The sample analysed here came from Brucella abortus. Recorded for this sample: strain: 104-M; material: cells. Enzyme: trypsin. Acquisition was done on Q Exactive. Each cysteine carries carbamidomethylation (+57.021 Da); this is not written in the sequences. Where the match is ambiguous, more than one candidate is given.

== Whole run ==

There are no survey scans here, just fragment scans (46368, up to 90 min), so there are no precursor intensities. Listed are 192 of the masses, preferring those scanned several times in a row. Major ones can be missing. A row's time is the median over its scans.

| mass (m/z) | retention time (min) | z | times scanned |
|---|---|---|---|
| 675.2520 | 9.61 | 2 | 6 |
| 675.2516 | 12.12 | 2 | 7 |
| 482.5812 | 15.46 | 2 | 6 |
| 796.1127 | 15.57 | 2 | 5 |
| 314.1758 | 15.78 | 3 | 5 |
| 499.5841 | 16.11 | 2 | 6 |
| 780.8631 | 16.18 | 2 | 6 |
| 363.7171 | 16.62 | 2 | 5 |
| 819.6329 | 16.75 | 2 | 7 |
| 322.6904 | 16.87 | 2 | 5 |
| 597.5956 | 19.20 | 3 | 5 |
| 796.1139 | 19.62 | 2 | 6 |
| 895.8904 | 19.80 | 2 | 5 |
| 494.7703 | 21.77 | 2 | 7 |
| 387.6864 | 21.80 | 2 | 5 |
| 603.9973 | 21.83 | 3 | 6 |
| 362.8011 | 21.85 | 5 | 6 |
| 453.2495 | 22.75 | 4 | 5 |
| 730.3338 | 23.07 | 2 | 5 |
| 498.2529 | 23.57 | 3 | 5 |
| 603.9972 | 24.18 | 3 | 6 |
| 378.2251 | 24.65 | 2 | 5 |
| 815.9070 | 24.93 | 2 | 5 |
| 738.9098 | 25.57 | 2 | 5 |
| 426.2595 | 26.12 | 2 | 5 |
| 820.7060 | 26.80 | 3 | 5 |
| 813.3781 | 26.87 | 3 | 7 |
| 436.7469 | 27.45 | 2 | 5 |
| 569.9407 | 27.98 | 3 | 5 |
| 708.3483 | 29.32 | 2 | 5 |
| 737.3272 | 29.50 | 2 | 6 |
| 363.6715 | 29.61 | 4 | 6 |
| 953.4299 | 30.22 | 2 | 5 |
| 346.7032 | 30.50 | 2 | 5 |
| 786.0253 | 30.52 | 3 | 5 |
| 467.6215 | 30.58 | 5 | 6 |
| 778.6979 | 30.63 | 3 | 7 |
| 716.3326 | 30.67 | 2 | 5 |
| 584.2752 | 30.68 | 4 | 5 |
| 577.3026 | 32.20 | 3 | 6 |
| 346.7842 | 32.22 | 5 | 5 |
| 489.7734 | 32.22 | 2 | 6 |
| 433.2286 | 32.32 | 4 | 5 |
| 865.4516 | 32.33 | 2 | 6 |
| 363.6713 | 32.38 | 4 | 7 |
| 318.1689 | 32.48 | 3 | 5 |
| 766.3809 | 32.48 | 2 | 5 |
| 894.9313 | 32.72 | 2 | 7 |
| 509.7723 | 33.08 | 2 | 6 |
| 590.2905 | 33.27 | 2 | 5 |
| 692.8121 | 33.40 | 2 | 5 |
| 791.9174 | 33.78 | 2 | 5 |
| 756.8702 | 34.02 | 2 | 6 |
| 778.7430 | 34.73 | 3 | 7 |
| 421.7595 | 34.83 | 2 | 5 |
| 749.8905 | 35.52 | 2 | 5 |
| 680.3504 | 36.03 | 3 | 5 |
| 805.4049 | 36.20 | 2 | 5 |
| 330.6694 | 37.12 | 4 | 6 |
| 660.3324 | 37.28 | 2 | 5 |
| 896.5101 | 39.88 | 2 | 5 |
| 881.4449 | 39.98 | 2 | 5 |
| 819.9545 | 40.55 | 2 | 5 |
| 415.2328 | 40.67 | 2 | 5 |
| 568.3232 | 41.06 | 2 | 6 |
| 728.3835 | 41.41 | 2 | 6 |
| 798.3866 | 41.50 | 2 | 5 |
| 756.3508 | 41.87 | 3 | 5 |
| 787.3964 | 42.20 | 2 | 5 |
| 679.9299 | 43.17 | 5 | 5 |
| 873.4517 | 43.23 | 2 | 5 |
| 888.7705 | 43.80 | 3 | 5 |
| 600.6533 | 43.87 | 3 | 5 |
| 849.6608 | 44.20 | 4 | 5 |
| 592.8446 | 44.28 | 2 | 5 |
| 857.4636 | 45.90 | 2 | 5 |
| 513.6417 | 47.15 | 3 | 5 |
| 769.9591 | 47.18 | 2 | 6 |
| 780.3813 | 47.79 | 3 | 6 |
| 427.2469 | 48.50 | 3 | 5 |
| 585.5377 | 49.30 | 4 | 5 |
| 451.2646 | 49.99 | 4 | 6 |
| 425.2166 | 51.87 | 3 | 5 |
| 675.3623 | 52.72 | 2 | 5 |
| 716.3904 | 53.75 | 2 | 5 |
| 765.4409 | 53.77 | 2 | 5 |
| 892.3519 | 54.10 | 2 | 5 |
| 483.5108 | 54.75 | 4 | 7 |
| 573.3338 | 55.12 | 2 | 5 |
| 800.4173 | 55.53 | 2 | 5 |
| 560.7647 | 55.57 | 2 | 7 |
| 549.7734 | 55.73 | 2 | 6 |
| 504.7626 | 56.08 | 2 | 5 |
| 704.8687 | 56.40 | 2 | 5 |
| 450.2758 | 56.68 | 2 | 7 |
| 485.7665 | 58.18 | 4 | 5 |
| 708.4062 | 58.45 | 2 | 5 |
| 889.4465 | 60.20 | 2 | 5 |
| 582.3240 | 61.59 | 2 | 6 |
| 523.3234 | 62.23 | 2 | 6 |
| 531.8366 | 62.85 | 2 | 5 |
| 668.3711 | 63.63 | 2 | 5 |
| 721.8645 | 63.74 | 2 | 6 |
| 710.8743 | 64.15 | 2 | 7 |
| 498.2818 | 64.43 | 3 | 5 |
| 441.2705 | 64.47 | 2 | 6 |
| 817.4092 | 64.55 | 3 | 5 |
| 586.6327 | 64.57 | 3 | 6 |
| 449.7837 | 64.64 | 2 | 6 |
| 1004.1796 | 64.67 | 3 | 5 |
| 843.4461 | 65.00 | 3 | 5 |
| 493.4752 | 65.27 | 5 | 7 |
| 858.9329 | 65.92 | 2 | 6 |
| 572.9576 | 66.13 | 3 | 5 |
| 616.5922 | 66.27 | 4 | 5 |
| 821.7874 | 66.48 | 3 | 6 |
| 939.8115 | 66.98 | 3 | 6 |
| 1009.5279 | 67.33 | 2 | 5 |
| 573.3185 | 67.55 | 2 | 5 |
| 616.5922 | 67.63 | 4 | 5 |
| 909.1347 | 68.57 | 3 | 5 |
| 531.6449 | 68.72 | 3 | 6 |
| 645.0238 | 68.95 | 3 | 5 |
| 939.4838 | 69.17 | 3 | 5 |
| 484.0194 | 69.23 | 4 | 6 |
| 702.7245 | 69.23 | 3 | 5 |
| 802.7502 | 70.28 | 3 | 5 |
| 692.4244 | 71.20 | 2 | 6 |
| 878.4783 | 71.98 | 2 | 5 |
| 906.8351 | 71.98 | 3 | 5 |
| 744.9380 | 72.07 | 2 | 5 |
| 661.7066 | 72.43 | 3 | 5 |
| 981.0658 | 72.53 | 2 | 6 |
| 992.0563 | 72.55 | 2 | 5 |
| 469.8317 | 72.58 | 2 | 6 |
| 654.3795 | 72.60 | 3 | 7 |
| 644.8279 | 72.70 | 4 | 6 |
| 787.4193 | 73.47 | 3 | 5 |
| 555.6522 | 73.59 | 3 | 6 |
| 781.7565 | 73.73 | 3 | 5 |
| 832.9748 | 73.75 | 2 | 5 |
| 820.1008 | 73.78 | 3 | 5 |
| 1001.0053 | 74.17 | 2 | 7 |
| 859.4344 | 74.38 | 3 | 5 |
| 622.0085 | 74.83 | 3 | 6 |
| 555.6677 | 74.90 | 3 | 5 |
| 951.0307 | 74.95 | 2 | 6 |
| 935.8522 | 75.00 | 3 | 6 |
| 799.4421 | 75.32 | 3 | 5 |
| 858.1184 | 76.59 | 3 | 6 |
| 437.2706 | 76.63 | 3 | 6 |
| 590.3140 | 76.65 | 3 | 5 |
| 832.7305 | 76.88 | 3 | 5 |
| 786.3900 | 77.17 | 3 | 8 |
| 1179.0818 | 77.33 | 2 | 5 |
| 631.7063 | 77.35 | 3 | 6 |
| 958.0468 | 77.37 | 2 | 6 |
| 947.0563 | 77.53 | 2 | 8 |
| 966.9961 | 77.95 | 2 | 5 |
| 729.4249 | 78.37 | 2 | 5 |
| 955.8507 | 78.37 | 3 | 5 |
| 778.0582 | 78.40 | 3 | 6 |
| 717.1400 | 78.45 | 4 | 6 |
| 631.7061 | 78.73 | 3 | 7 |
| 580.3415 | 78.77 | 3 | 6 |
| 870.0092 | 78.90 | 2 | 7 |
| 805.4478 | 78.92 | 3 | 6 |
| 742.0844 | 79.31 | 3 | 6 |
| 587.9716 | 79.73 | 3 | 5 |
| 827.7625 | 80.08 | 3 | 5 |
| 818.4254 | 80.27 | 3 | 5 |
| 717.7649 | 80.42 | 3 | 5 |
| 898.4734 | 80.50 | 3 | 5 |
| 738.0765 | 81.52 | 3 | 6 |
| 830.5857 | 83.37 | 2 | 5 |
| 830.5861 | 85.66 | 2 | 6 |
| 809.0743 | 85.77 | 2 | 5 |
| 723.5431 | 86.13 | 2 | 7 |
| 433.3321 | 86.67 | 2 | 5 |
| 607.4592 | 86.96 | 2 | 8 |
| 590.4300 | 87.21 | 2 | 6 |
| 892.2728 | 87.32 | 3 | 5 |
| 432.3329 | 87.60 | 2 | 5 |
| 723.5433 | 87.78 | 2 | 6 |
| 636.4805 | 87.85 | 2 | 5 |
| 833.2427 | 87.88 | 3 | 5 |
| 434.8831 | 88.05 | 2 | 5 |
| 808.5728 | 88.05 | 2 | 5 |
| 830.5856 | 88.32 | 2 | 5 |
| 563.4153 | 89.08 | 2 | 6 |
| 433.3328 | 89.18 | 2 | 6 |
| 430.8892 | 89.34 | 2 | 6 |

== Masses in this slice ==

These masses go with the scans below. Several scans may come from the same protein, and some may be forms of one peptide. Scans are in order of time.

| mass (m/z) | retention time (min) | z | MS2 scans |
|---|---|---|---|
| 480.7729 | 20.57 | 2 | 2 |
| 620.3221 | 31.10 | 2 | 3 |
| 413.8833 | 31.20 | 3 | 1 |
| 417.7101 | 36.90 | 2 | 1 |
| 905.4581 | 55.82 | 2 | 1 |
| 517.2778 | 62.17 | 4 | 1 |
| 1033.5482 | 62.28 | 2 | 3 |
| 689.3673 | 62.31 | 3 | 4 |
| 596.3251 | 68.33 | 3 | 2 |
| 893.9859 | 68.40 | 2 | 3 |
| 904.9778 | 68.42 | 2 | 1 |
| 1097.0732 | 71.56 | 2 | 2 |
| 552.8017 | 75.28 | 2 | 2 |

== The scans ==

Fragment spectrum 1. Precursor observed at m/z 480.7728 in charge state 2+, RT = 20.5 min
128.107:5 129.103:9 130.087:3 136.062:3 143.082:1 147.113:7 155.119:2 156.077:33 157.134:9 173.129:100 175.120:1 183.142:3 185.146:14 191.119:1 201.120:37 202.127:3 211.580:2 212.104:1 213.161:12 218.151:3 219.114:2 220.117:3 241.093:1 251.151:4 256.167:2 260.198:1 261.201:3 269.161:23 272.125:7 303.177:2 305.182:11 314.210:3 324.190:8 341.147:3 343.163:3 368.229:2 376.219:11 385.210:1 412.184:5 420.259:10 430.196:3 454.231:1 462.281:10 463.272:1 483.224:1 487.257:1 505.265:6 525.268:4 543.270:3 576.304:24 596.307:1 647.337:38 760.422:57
Candidate: TVIAAEASAK (confident)
From: Peptidase, M20/M25/M40 family (BruAb1_0118, Q57FQ0)
Assigned peaks: {"y1": 147.11, "y2": 218.15, "y3": 305.18, "y4": 376.22, "y5": 505.27, "y6": 576.30, "y7": 647.34, "y8": 760.42, "b2": 201.12, "b3": 314.21, "y1-18": 129.10, "y1-17": 130.09, "y5-18": 487.26, "a2": 173.13, "AA internal": 143.08, "VI internal": 213.16, "IAA internal": 256.17, "AAE internal": 272.13, "AAEA internal": 343.16, "IAAE internal": 385.21}

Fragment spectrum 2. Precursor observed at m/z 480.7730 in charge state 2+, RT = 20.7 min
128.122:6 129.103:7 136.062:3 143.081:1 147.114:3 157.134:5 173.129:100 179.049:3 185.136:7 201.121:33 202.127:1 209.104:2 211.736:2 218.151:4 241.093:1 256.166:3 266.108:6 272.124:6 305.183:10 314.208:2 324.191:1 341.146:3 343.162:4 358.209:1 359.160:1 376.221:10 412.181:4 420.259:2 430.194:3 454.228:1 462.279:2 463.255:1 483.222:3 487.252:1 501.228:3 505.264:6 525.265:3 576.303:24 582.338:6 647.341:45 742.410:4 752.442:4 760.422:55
The same precursor as scan 1 and at about the same time. Recurring here: scan 1's y1, y2, y3, y4, y5, y6, y7 and y8.
Candidate: TVIAAEASAK (confident)
From: Peptidase, M20/M25/M40 family (BruAb1_0118, Q57FQ0)
Assigned peaks: {"y1": 147.11, "y2": 218.15, "y3": 305.18, "y4": 376.22, "y5": 505.26, "y6": 576.30, "y7": 647.34, "y8": 760.42, "b2": 201.12, "b3": 314.21, "y1-18": 129.10, "y4-18": 358.21, "y5-18": 487.25, "y8-18": 742.41, "a2": 173.13, "AA internal": 143.08, "IAA internal": 256.17, "AAE internal": 272.12, "AAEA internal": 343.16, "AEAS internal": 359.16, "b2 isotope": 202.13}

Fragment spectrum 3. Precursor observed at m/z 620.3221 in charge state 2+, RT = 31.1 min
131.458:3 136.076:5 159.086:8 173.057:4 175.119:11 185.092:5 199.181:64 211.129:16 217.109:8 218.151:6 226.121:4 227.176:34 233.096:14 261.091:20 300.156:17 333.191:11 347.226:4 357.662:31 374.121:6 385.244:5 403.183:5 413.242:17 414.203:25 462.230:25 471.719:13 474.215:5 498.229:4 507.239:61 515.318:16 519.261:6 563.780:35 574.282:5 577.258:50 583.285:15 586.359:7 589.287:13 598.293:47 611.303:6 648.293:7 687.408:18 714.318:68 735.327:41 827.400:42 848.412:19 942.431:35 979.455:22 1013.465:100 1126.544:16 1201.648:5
Candidate: ILADLHDETGR (confident)
From: Peptidase, M20/M25/M40 family (BruAb1_0118, Q57FQ0)
Assigned peaks: {"y1": 175.12, "y3": 333.19, "y4": 462.23, "y5": 577.26, "y6": 714.32, "y6^2+": 357.66, "y7": 827.40, "y7^2+": 414.20, "y8": 942.43, "y8^2+": 471.72, "y9": 1013.47, "y9^2+": 507.24, "y10": 1126.54, "y10^2+": 563.78, "b2": 227.18, "b4": 413.24, "y9-18^2+": 498.23, "a2": 199.18, "a4": 385.24, "LAD internal": 300.16}

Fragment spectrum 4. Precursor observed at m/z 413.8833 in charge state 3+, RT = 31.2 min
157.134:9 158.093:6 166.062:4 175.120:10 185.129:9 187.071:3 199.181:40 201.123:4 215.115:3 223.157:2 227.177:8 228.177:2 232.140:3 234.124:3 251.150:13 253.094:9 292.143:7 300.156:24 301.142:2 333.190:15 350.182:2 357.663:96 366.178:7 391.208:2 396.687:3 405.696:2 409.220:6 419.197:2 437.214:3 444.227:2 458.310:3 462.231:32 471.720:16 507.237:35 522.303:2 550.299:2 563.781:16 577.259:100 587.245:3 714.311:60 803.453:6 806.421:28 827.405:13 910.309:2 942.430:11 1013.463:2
Same neutral mass as scan 3, in a different charge state and at about the same time. Shared peaks include that scan's y6, y6^2+, y7, y8, y8^2+, y9, y9^2+ and y10^2+.
Candidate: ILADLHDETGR (confident)
From: Peptidase, M20/M25/M40 family (BruAb1_0118, Q57FQ0)
Assigned peaks: {"y1": 175.12, "y2": 232.14, "y3": 333.19, "y4": 462.23, "y5": 577.26, "y6": 714.31, "y6^2+": 357.66, "y7": 827.41, "y8": 942.43, "y8^2+": 471.72, "y9": 1013.46, "y9^2+": 507.24, "y10^2+": 563.78, "b2": 227.18, "y1-17": 158.09, "y2-17": 215.12, "y4-18": 444.23, "y7-17^2+": 405.70, "a2": 199.18, "LA-28 internal": 157.13, "LA internal": 185.13, "AD internal": 187.07, "LH-28 internal": 223.16, "LH internal": 251.15, "HD internal": 253.09, "LAD internal": 300.16, "DLH internal": 366.18, "ADLH internal": 437.21}

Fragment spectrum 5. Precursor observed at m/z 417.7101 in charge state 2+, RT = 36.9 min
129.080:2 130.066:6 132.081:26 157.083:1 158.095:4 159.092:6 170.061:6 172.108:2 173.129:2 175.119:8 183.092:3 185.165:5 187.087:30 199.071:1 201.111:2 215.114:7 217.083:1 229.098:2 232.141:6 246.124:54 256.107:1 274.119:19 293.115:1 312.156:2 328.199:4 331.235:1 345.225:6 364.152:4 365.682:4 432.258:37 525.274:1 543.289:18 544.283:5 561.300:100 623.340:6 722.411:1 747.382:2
Candidate: SWESLGR (confident)
From: Peptidase, M20/M25/M40 family (BruAb1_0118, Q57FQ0)
Assigned peaks: {"y1": 175.12, "y2": 232.14, "y3": 345.23, "y4": 432.26, "y5": 561.30, "y6": 747.38, "b2": 274.12, "y1-17": 158.10, "y2-17": 215.11, "y3-17": 328.20, "y5-18": 543.29, "y6-17^2+": 365.68, "b2-18": 256.11, "a2": 246.12, "ES-18 internal": 199.07, "ES internal": 217.08, "immonium W": 159.09}

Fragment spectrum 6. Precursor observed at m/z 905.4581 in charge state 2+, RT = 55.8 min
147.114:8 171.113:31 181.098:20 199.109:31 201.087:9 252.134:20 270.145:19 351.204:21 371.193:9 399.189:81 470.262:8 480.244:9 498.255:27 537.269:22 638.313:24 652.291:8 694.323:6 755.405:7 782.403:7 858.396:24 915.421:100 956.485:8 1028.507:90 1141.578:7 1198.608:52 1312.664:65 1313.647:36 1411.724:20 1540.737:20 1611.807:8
Candidate: PTAEVNGIIGGYTGEGFK (confident)
From: Peptidase, M20/M25/M40 family (BruAb1_0118, Q57FQ0)
Assigned peaks: {"y1": 147.11, "y3": 351.20, "y4": 480.24, "y5": 537.27, "y6": 638.31, "y8": 858.40, "y9": 915.42, "y10": 1028.51, "y11": 1141.58, "y12": 1198.61, "y13": 1312.66, "y14": 1411.72, "y15": 1540.74, "y16": 1611.81, "b2": 199.11, "b3": 270.15, "b4": 399.19, "b5": 498.26, "b8": 782.40, "b2-18": 181.10, "b3-18": 252.13, "b7-17": 652.29, "b14-17": 1313.65, "a2": 171.11, "a4": 371.19, "a5": 470.26, "AE internal": 201.09}

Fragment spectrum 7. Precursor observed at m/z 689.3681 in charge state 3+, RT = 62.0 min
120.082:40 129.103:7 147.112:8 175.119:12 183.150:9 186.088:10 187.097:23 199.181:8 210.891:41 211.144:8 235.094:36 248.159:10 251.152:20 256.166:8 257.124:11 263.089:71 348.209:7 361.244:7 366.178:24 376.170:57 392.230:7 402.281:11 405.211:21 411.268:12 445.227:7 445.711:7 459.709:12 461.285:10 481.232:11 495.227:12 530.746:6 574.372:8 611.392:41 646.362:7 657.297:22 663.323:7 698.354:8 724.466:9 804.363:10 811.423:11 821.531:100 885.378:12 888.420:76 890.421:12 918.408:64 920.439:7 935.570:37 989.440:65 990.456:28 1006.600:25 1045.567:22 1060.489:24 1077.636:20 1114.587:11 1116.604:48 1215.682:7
Candidate: DLHSGFFGGAAANPIHILTK (confident)
From: Peptidase, M20/M25/M40 family (BruAb1_0118, Q57FQ0)
Assigned peaks: {"y1": 147.11, "y2": 248.16, "y3": 361.24, "y5": 611.39, "y6": 724.47, "y7": 821.53, "y7^2+": 411.27, "y8": 935.57, "y9": 1006.60, "y10": 1077.64, "b3": 366.18, "b6": 657.30, "b7": 804.36, "b9": 918.41, "b9^2+": 459.71, "b10": 989.44, "b10^2+": 495.23, "b11": 1060.49, "b11^2+": 530.75, "y1-18": 129.10, "a9": 890.42, "PI-28 internal": 183.15, "AN internal": 186.09, "PI internal": 211.14, "LH internal": 251.15, "AAN internal": 257.12, "PIHI internal": 461.29, "PIHIL internal": 574.37, "immonium F": 120.08}

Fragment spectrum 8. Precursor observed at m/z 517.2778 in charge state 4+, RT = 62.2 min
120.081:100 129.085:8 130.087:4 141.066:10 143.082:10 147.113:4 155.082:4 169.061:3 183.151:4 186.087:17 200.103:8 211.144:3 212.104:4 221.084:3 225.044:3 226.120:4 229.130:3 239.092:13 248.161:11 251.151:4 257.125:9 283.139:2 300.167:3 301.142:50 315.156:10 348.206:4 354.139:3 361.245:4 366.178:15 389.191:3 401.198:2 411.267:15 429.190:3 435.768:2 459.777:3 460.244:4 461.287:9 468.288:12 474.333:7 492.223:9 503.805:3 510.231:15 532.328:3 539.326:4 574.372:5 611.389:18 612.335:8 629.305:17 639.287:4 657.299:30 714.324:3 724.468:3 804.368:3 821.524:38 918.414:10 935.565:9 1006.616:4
Same neutral mass as scan 7, at another charge and at about the same time. Shared peaks include that scan's y1, y2, y3, y5, y6, y7, y7^2+ and y8.
Candidate: DLHSGFFGGAAANPIHILTK (confident)
From: Peptidase, M20/M25/M40 family (BruAb1_0118, Q57FQ0)
Assigned peaks: {"y1": 147.11, "y2": 248.16, "y3": 361.25, "y4": 474.33, "y5": 611.39, "y6": 724.47, "y7": 821.52, "y7^2+": 411.27, "y8": 935.57, "y8^2+": 468.29, "y9^2+": 503.81, "y10^2+": 539.33, "b3": 366.18, "b5": 510.23, "b6": 657.30, "b7": 804.37, "b9": 918.41, "y1-17": 130.09, "y8-17^2+": 459.78, "b5-18": 492.22, "b6-18": 639.29, "a6": 629.31, "AA internal": 143.08, "PI-28 internal": 183.15, "AN internal": 186.09, "GAA internal": 200.10, "PI internal": 211.14, "NP internal": 212.10, "LH internal": 251.15, "AAN internal": 257.13, "ANP internal": 283.14, "PIH internal": 348.21, "HSGF internal": 429.19, "PIHI internal": 461.29, "PIHIL internal": 574.37, "immonium F": 120.08}

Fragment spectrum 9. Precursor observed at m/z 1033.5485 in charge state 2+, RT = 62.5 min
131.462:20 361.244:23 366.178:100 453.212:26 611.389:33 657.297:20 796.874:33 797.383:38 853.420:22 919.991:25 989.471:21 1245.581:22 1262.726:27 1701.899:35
The same neutral mass as scan 7, in a different charge state. Recurring here: scan 7's b3, b6, y3 and y5.
Candidate: DLHSGFFGGAAANPIHILTK (probable)
From: Peptidase, M20/M25/M40 family (BruAb1_0118, Q57FQ0)
Assigned peaks: {"y3": 361.24, "y5": 611.39, "y13": 1262.73, "b3": 366.18, "b4": 453.21, "b6": 657.30, "b13": 1245.58, "b16^2+": 796.87, "b17^2+": 853.42, "b16^2+ isotope": 797.38}

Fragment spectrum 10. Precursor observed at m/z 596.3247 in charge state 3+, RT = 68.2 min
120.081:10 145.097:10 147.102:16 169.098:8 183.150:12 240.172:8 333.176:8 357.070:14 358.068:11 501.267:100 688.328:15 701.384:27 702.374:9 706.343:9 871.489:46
Candidate: TAESFLGPIGLSIPAGEK (probable)
From: Peptidase, M20/M25/M40 family (BruAb1_0118, Q57FQ0)
Assigned peaks: {"y3": 333.18, "y5": 501.27, "y7": 701.38, "y9": 871.49, "b7": 706.34, "b7-18": 688.33, "a2": 145.10, "PA internal": 169.10, "immonium F": 120.08}

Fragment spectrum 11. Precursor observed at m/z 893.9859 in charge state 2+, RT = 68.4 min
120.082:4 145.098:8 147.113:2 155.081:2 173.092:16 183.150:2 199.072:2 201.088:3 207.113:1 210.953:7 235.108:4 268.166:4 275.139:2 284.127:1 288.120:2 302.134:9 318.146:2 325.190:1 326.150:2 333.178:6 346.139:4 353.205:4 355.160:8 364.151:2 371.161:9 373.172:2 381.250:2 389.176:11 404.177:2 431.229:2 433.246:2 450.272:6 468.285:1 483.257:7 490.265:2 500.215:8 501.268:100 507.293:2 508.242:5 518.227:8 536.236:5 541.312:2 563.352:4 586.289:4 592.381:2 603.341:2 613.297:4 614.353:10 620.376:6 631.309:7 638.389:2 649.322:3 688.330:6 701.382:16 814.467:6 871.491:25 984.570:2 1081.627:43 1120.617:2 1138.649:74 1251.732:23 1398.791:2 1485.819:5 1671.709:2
Same neutral mass as scan 10, at another charge and at about the same time. Shared peaks include scan 10's y3, y5, y7 and y9.
Candidate: TAESFLGPIGLSIPAGEK (confident)
From: Peptidase, M20/M25/M40 family (BruAb1_0118, Q57FQ0)
Assigned peaks: {"y1": 147.11, "y3": 333.18, "y5": 501.27, "y6": 614.35, "y7": 701.38, "y8": 814.47, "y9": 871.49, "y10": 984.57, "y11": 1081.63, "y11^2+": 541.31, "y12": 1138.65, "y13": 1251.73, "y14": 1398.79, "y15": 1485.82, "b2": 173.09, "b3": 302.13, "b5": 536.24, "b6": 649.32, "y5-18": 483.26, "b2-18": 155.08, "b3-18": 284.13, "b4-18": 371.16, "b5-18": 518.23, "b6-18": 631.31, "b7-18": 688.33, "a2": 145.10, "a5": 508.24, "AE internal": 201.09, "SF-28 internal": 207.11, "SF internal": 235.11, "LGP internal": 268.17, "AES internal": 288.12, "GPIG internal": 325.19, "ESF-18 internal": 346.14, "PAGE internal": 355.16, "ESF internal": 364.15, "LGPI internal": 381.25, "PIGLS internal": 468.29, "immonium F": 120.08}

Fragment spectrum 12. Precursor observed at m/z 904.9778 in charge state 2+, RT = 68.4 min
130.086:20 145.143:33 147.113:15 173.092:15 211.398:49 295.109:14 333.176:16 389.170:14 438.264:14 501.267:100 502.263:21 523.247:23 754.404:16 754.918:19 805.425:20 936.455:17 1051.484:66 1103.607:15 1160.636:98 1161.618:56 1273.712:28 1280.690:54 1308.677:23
Candidate: none found

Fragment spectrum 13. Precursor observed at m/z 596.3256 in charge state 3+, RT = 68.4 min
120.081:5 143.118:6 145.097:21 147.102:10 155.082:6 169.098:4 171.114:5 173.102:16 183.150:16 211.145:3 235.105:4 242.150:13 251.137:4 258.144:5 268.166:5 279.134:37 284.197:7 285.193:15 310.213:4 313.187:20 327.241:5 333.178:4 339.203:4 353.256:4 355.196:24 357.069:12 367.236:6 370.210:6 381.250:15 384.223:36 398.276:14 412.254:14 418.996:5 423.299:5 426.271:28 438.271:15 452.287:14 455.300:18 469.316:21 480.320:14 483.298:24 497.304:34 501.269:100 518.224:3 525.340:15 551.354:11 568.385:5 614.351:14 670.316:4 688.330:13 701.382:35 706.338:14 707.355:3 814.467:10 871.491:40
The same neutral mass as scan 11, at another charge and at about the same time. Recurring here: that scan's y3, y5, y6, y7, y8 and y9.
Candidate: TAESFLGPIGLSIPAGEK (probable)
From: Peptidase, M20/M25/M40 family (BruAb1_0118, Q57FQ0)
Assigned peaks: {"y3": 333.18, "y5": 501.27, "y5^2+": 251.14, "y6": 614.35, "y7": 701.38, "y8": 814.47, "y9": 871.49, "b7": 706.34, "y2-18": 258.14, "b2-18": 155.08, "b5-18": 518.22, "b7-18": 688.33, "a2": 145.10, "LGP internal": 268.17, "IGL internal": 284.20, "IPAG internal": 339.20, "LGPI internal": 381.25, "immonium F": 120.08}

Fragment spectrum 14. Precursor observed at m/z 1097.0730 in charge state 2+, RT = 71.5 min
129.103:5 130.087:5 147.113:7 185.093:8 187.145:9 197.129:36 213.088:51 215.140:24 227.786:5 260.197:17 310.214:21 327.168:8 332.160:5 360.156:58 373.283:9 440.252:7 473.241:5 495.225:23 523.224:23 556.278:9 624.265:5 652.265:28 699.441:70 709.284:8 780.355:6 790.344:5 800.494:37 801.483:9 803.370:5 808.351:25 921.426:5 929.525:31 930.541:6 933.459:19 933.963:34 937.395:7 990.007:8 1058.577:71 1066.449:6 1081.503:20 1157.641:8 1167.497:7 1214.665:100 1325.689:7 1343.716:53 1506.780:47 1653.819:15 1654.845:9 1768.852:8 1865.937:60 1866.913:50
Candidate: ITIPDFYEGVEETPTQILK (confident)
From: Peptidase, M20/M25/M40 family (BruAb1_0118, Q57FQ0)
Assigned peaks: {"y1": 147.11, "y2": 260.20, "y3": 373.28, "y6": 699.44, "y7": 800.49, "y8": 929.53, "y9": 1058.58, "y10": 1157.64, "y11": 1214.67, "y12": 1343.72, "y13": 1506.78, "y14": 1653.82, "y15": 1768.85, "y16": 1865.94, "y16^2+": 933.46, "y17^2+": 990.01, "b2": 215.14, "y1-18": 129.10, "y1-17": 130.09, "y12-18": 1325.69, "b2-18": 197.13, "b3-18": 310.21, "a2": 187.15, "PD-28 internal": 185.09, "PD internal": 213.09, "PTQ internal": 327.17, "PDF internal": 360.16, "PTQI internal": 440.25, "IPDF internal": 473.24, "PDFY internal": 523.22, "PDFYE internal": 652.27, "PDFYEG internal": 709.28, "y16^2+ isotope": 933.96}

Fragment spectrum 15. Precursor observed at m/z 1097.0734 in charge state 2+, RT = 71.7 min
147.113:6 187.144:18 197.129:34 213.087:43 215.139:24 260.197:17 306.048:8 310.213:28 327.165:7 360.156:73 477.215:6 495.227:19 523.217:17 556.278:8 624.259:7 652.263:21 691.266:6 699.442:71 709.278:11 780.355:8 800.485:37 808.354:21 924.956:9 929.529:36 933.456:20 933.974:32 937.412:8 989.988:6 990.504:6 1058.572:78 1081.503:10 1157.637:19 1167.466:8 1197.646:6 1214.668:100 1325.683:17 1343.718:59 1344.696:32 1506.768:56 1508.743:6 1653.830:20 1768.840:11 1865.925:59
Same precursor as scan 14 and at about the same time. The peaks in common include scan 14's y11, y12, y13, y14, y15, y16, y16^2+ and y17^2+.
Candidate: ITIPDFYEGVEETPTQILK (confident)
From: Peptidase, M20/M25/M40 family (BruAb1_0118, Q57FQ0)
Assigned peaks: {"y1": 147.11, "y2": 260.20, "y6": 699.44, "y7": 800.49, "y8": 929.53, "y9": 1058.57, "y10": 1157.64, "y11": 1214.67, "y12": 1343.72, "y13": 1506.77, "y14": 1653.83, "y15": 1768.84, "y16": 1865.93, "y16^2+": 933.46, "y17^2+": 989.99, "b2": 215.14, "y11-17": 1197.65, "y12-18": 1325.68, "y16-17^2+": 924.96, "b2-18": 197.13, "b3-18": 310.21, "a2": 187.14, "PD internal": 213.09, "PTQ internal": 327.17, "PDF internal": 360.16, "PDFY internal": 523.22, "PDFYE internal": 652.26, "PDFYEG internal": 709.28}

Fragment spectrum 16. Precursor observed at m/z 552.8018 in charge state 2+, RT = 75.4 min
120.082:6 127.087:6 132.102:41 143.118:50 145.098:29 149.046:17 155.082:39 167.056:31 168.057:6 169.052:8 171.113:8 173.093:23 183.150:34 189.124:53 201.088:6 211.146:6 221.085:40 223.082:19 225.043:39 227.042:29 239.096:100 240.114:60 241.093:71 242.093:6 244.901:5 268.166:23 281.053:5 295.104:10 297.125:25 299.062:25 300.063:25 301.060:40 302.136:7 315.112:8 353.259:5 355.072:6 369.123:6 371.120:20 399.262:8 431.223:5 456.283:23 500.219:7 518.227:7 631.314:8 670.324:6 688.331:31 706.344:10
Relative to scan 13, the neutral mass is about 682.37 Da lighter. The peaks in common include scan 13's b7. Moved by the same mass: scan 13's y8 to 132.10 (y1 here), y9 to 189.12 (y2 here).
Candidate: TAESFLGPIGL (confident)
From: Peptidase, M20/M25/M40 family (BruAb1_0118, Q57FQ0)
Assigned peaks: {"y1": 132.10, "y2": 189.12, "y4": 399.26, "y5": 456.28, "b2": 173.09, "b3": 302.14, "b7": 706.34, "y2-18": 171.11, "b2-18": 155.08, "b5-18": 518.23, "b6-18": 631.31, "b7-18": 688.33, "a2": 145.10, "LGP internal": 268.17, "immonium F": 120.08}

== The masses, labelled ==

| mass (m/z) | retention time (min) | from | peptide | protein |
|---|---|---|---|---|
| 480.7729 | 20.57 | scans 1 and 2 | TVIAAEASAK | Peptidase, M20/M25/M40 family (Q57FQ0) |
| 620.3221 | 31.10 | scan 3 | ILADLHDETGR | Peptidase, M20/M25/M40 family (Q57FQ0) |
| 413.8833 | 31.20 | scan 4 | ILADLHDETGR | Peptidase, M20/M25/M40 family (Q57FQ0) |
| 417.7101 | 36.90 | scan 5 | SWESLGR | Peptidase, M20/M25/M40 family (Q57FQ0) |
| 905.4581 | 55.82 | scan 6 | PTAEVNGIIGGYTGEGFK | Peptidase, M20/M25/M40 family (Q57FQ0) |
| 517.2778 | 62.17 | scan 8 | DLHSGFFGGAAANPIHILTK | Peptidase, M20/M25/M40 family (Q57FQ0) |
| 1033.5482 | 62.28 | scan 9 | DLHSGFFGGAAANPIHILTK | Peptidase, M20/M25/M40 family (Q57FQ0) |
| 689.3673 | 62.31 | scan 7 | DLHSGFFGGAAANPIHILTK | Peptidase, M20/M25/M40 family (Q57FQ0) |
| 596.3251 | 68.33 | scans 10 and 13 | TAESFLGPIGLSIPAGEK | Peptidase, M20/M25/M40 family (Q57FQ0) |
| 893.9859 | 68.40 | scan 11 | TAESFLGPIGLSIPAGEK | Peptidase, M20/M25/M40 family (Q57FQ0) |
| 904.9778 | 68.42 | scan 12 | no label | - |
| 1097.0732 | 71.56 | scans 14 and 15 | ITIPDFYEGVEETPTQILK | Peptidase, M20/M25/M40 family (Q57FQ0) |
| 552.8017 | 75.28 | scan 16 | TAESFLGPIGL | Peptidase, M20/M25/M40 family (Q57FQ0) |

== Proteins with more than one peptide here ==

- Scans 1, 2, 3, 4, 5, 6, 7, 8, 9, 10, 11, 13, 14, 15 and 16: 8 peptides of Peptidase, M20/M25/M40 family (BruAb1_0118, Q57FQ0). These scans cover residues 225-299 and 311-338 of its 471 residues.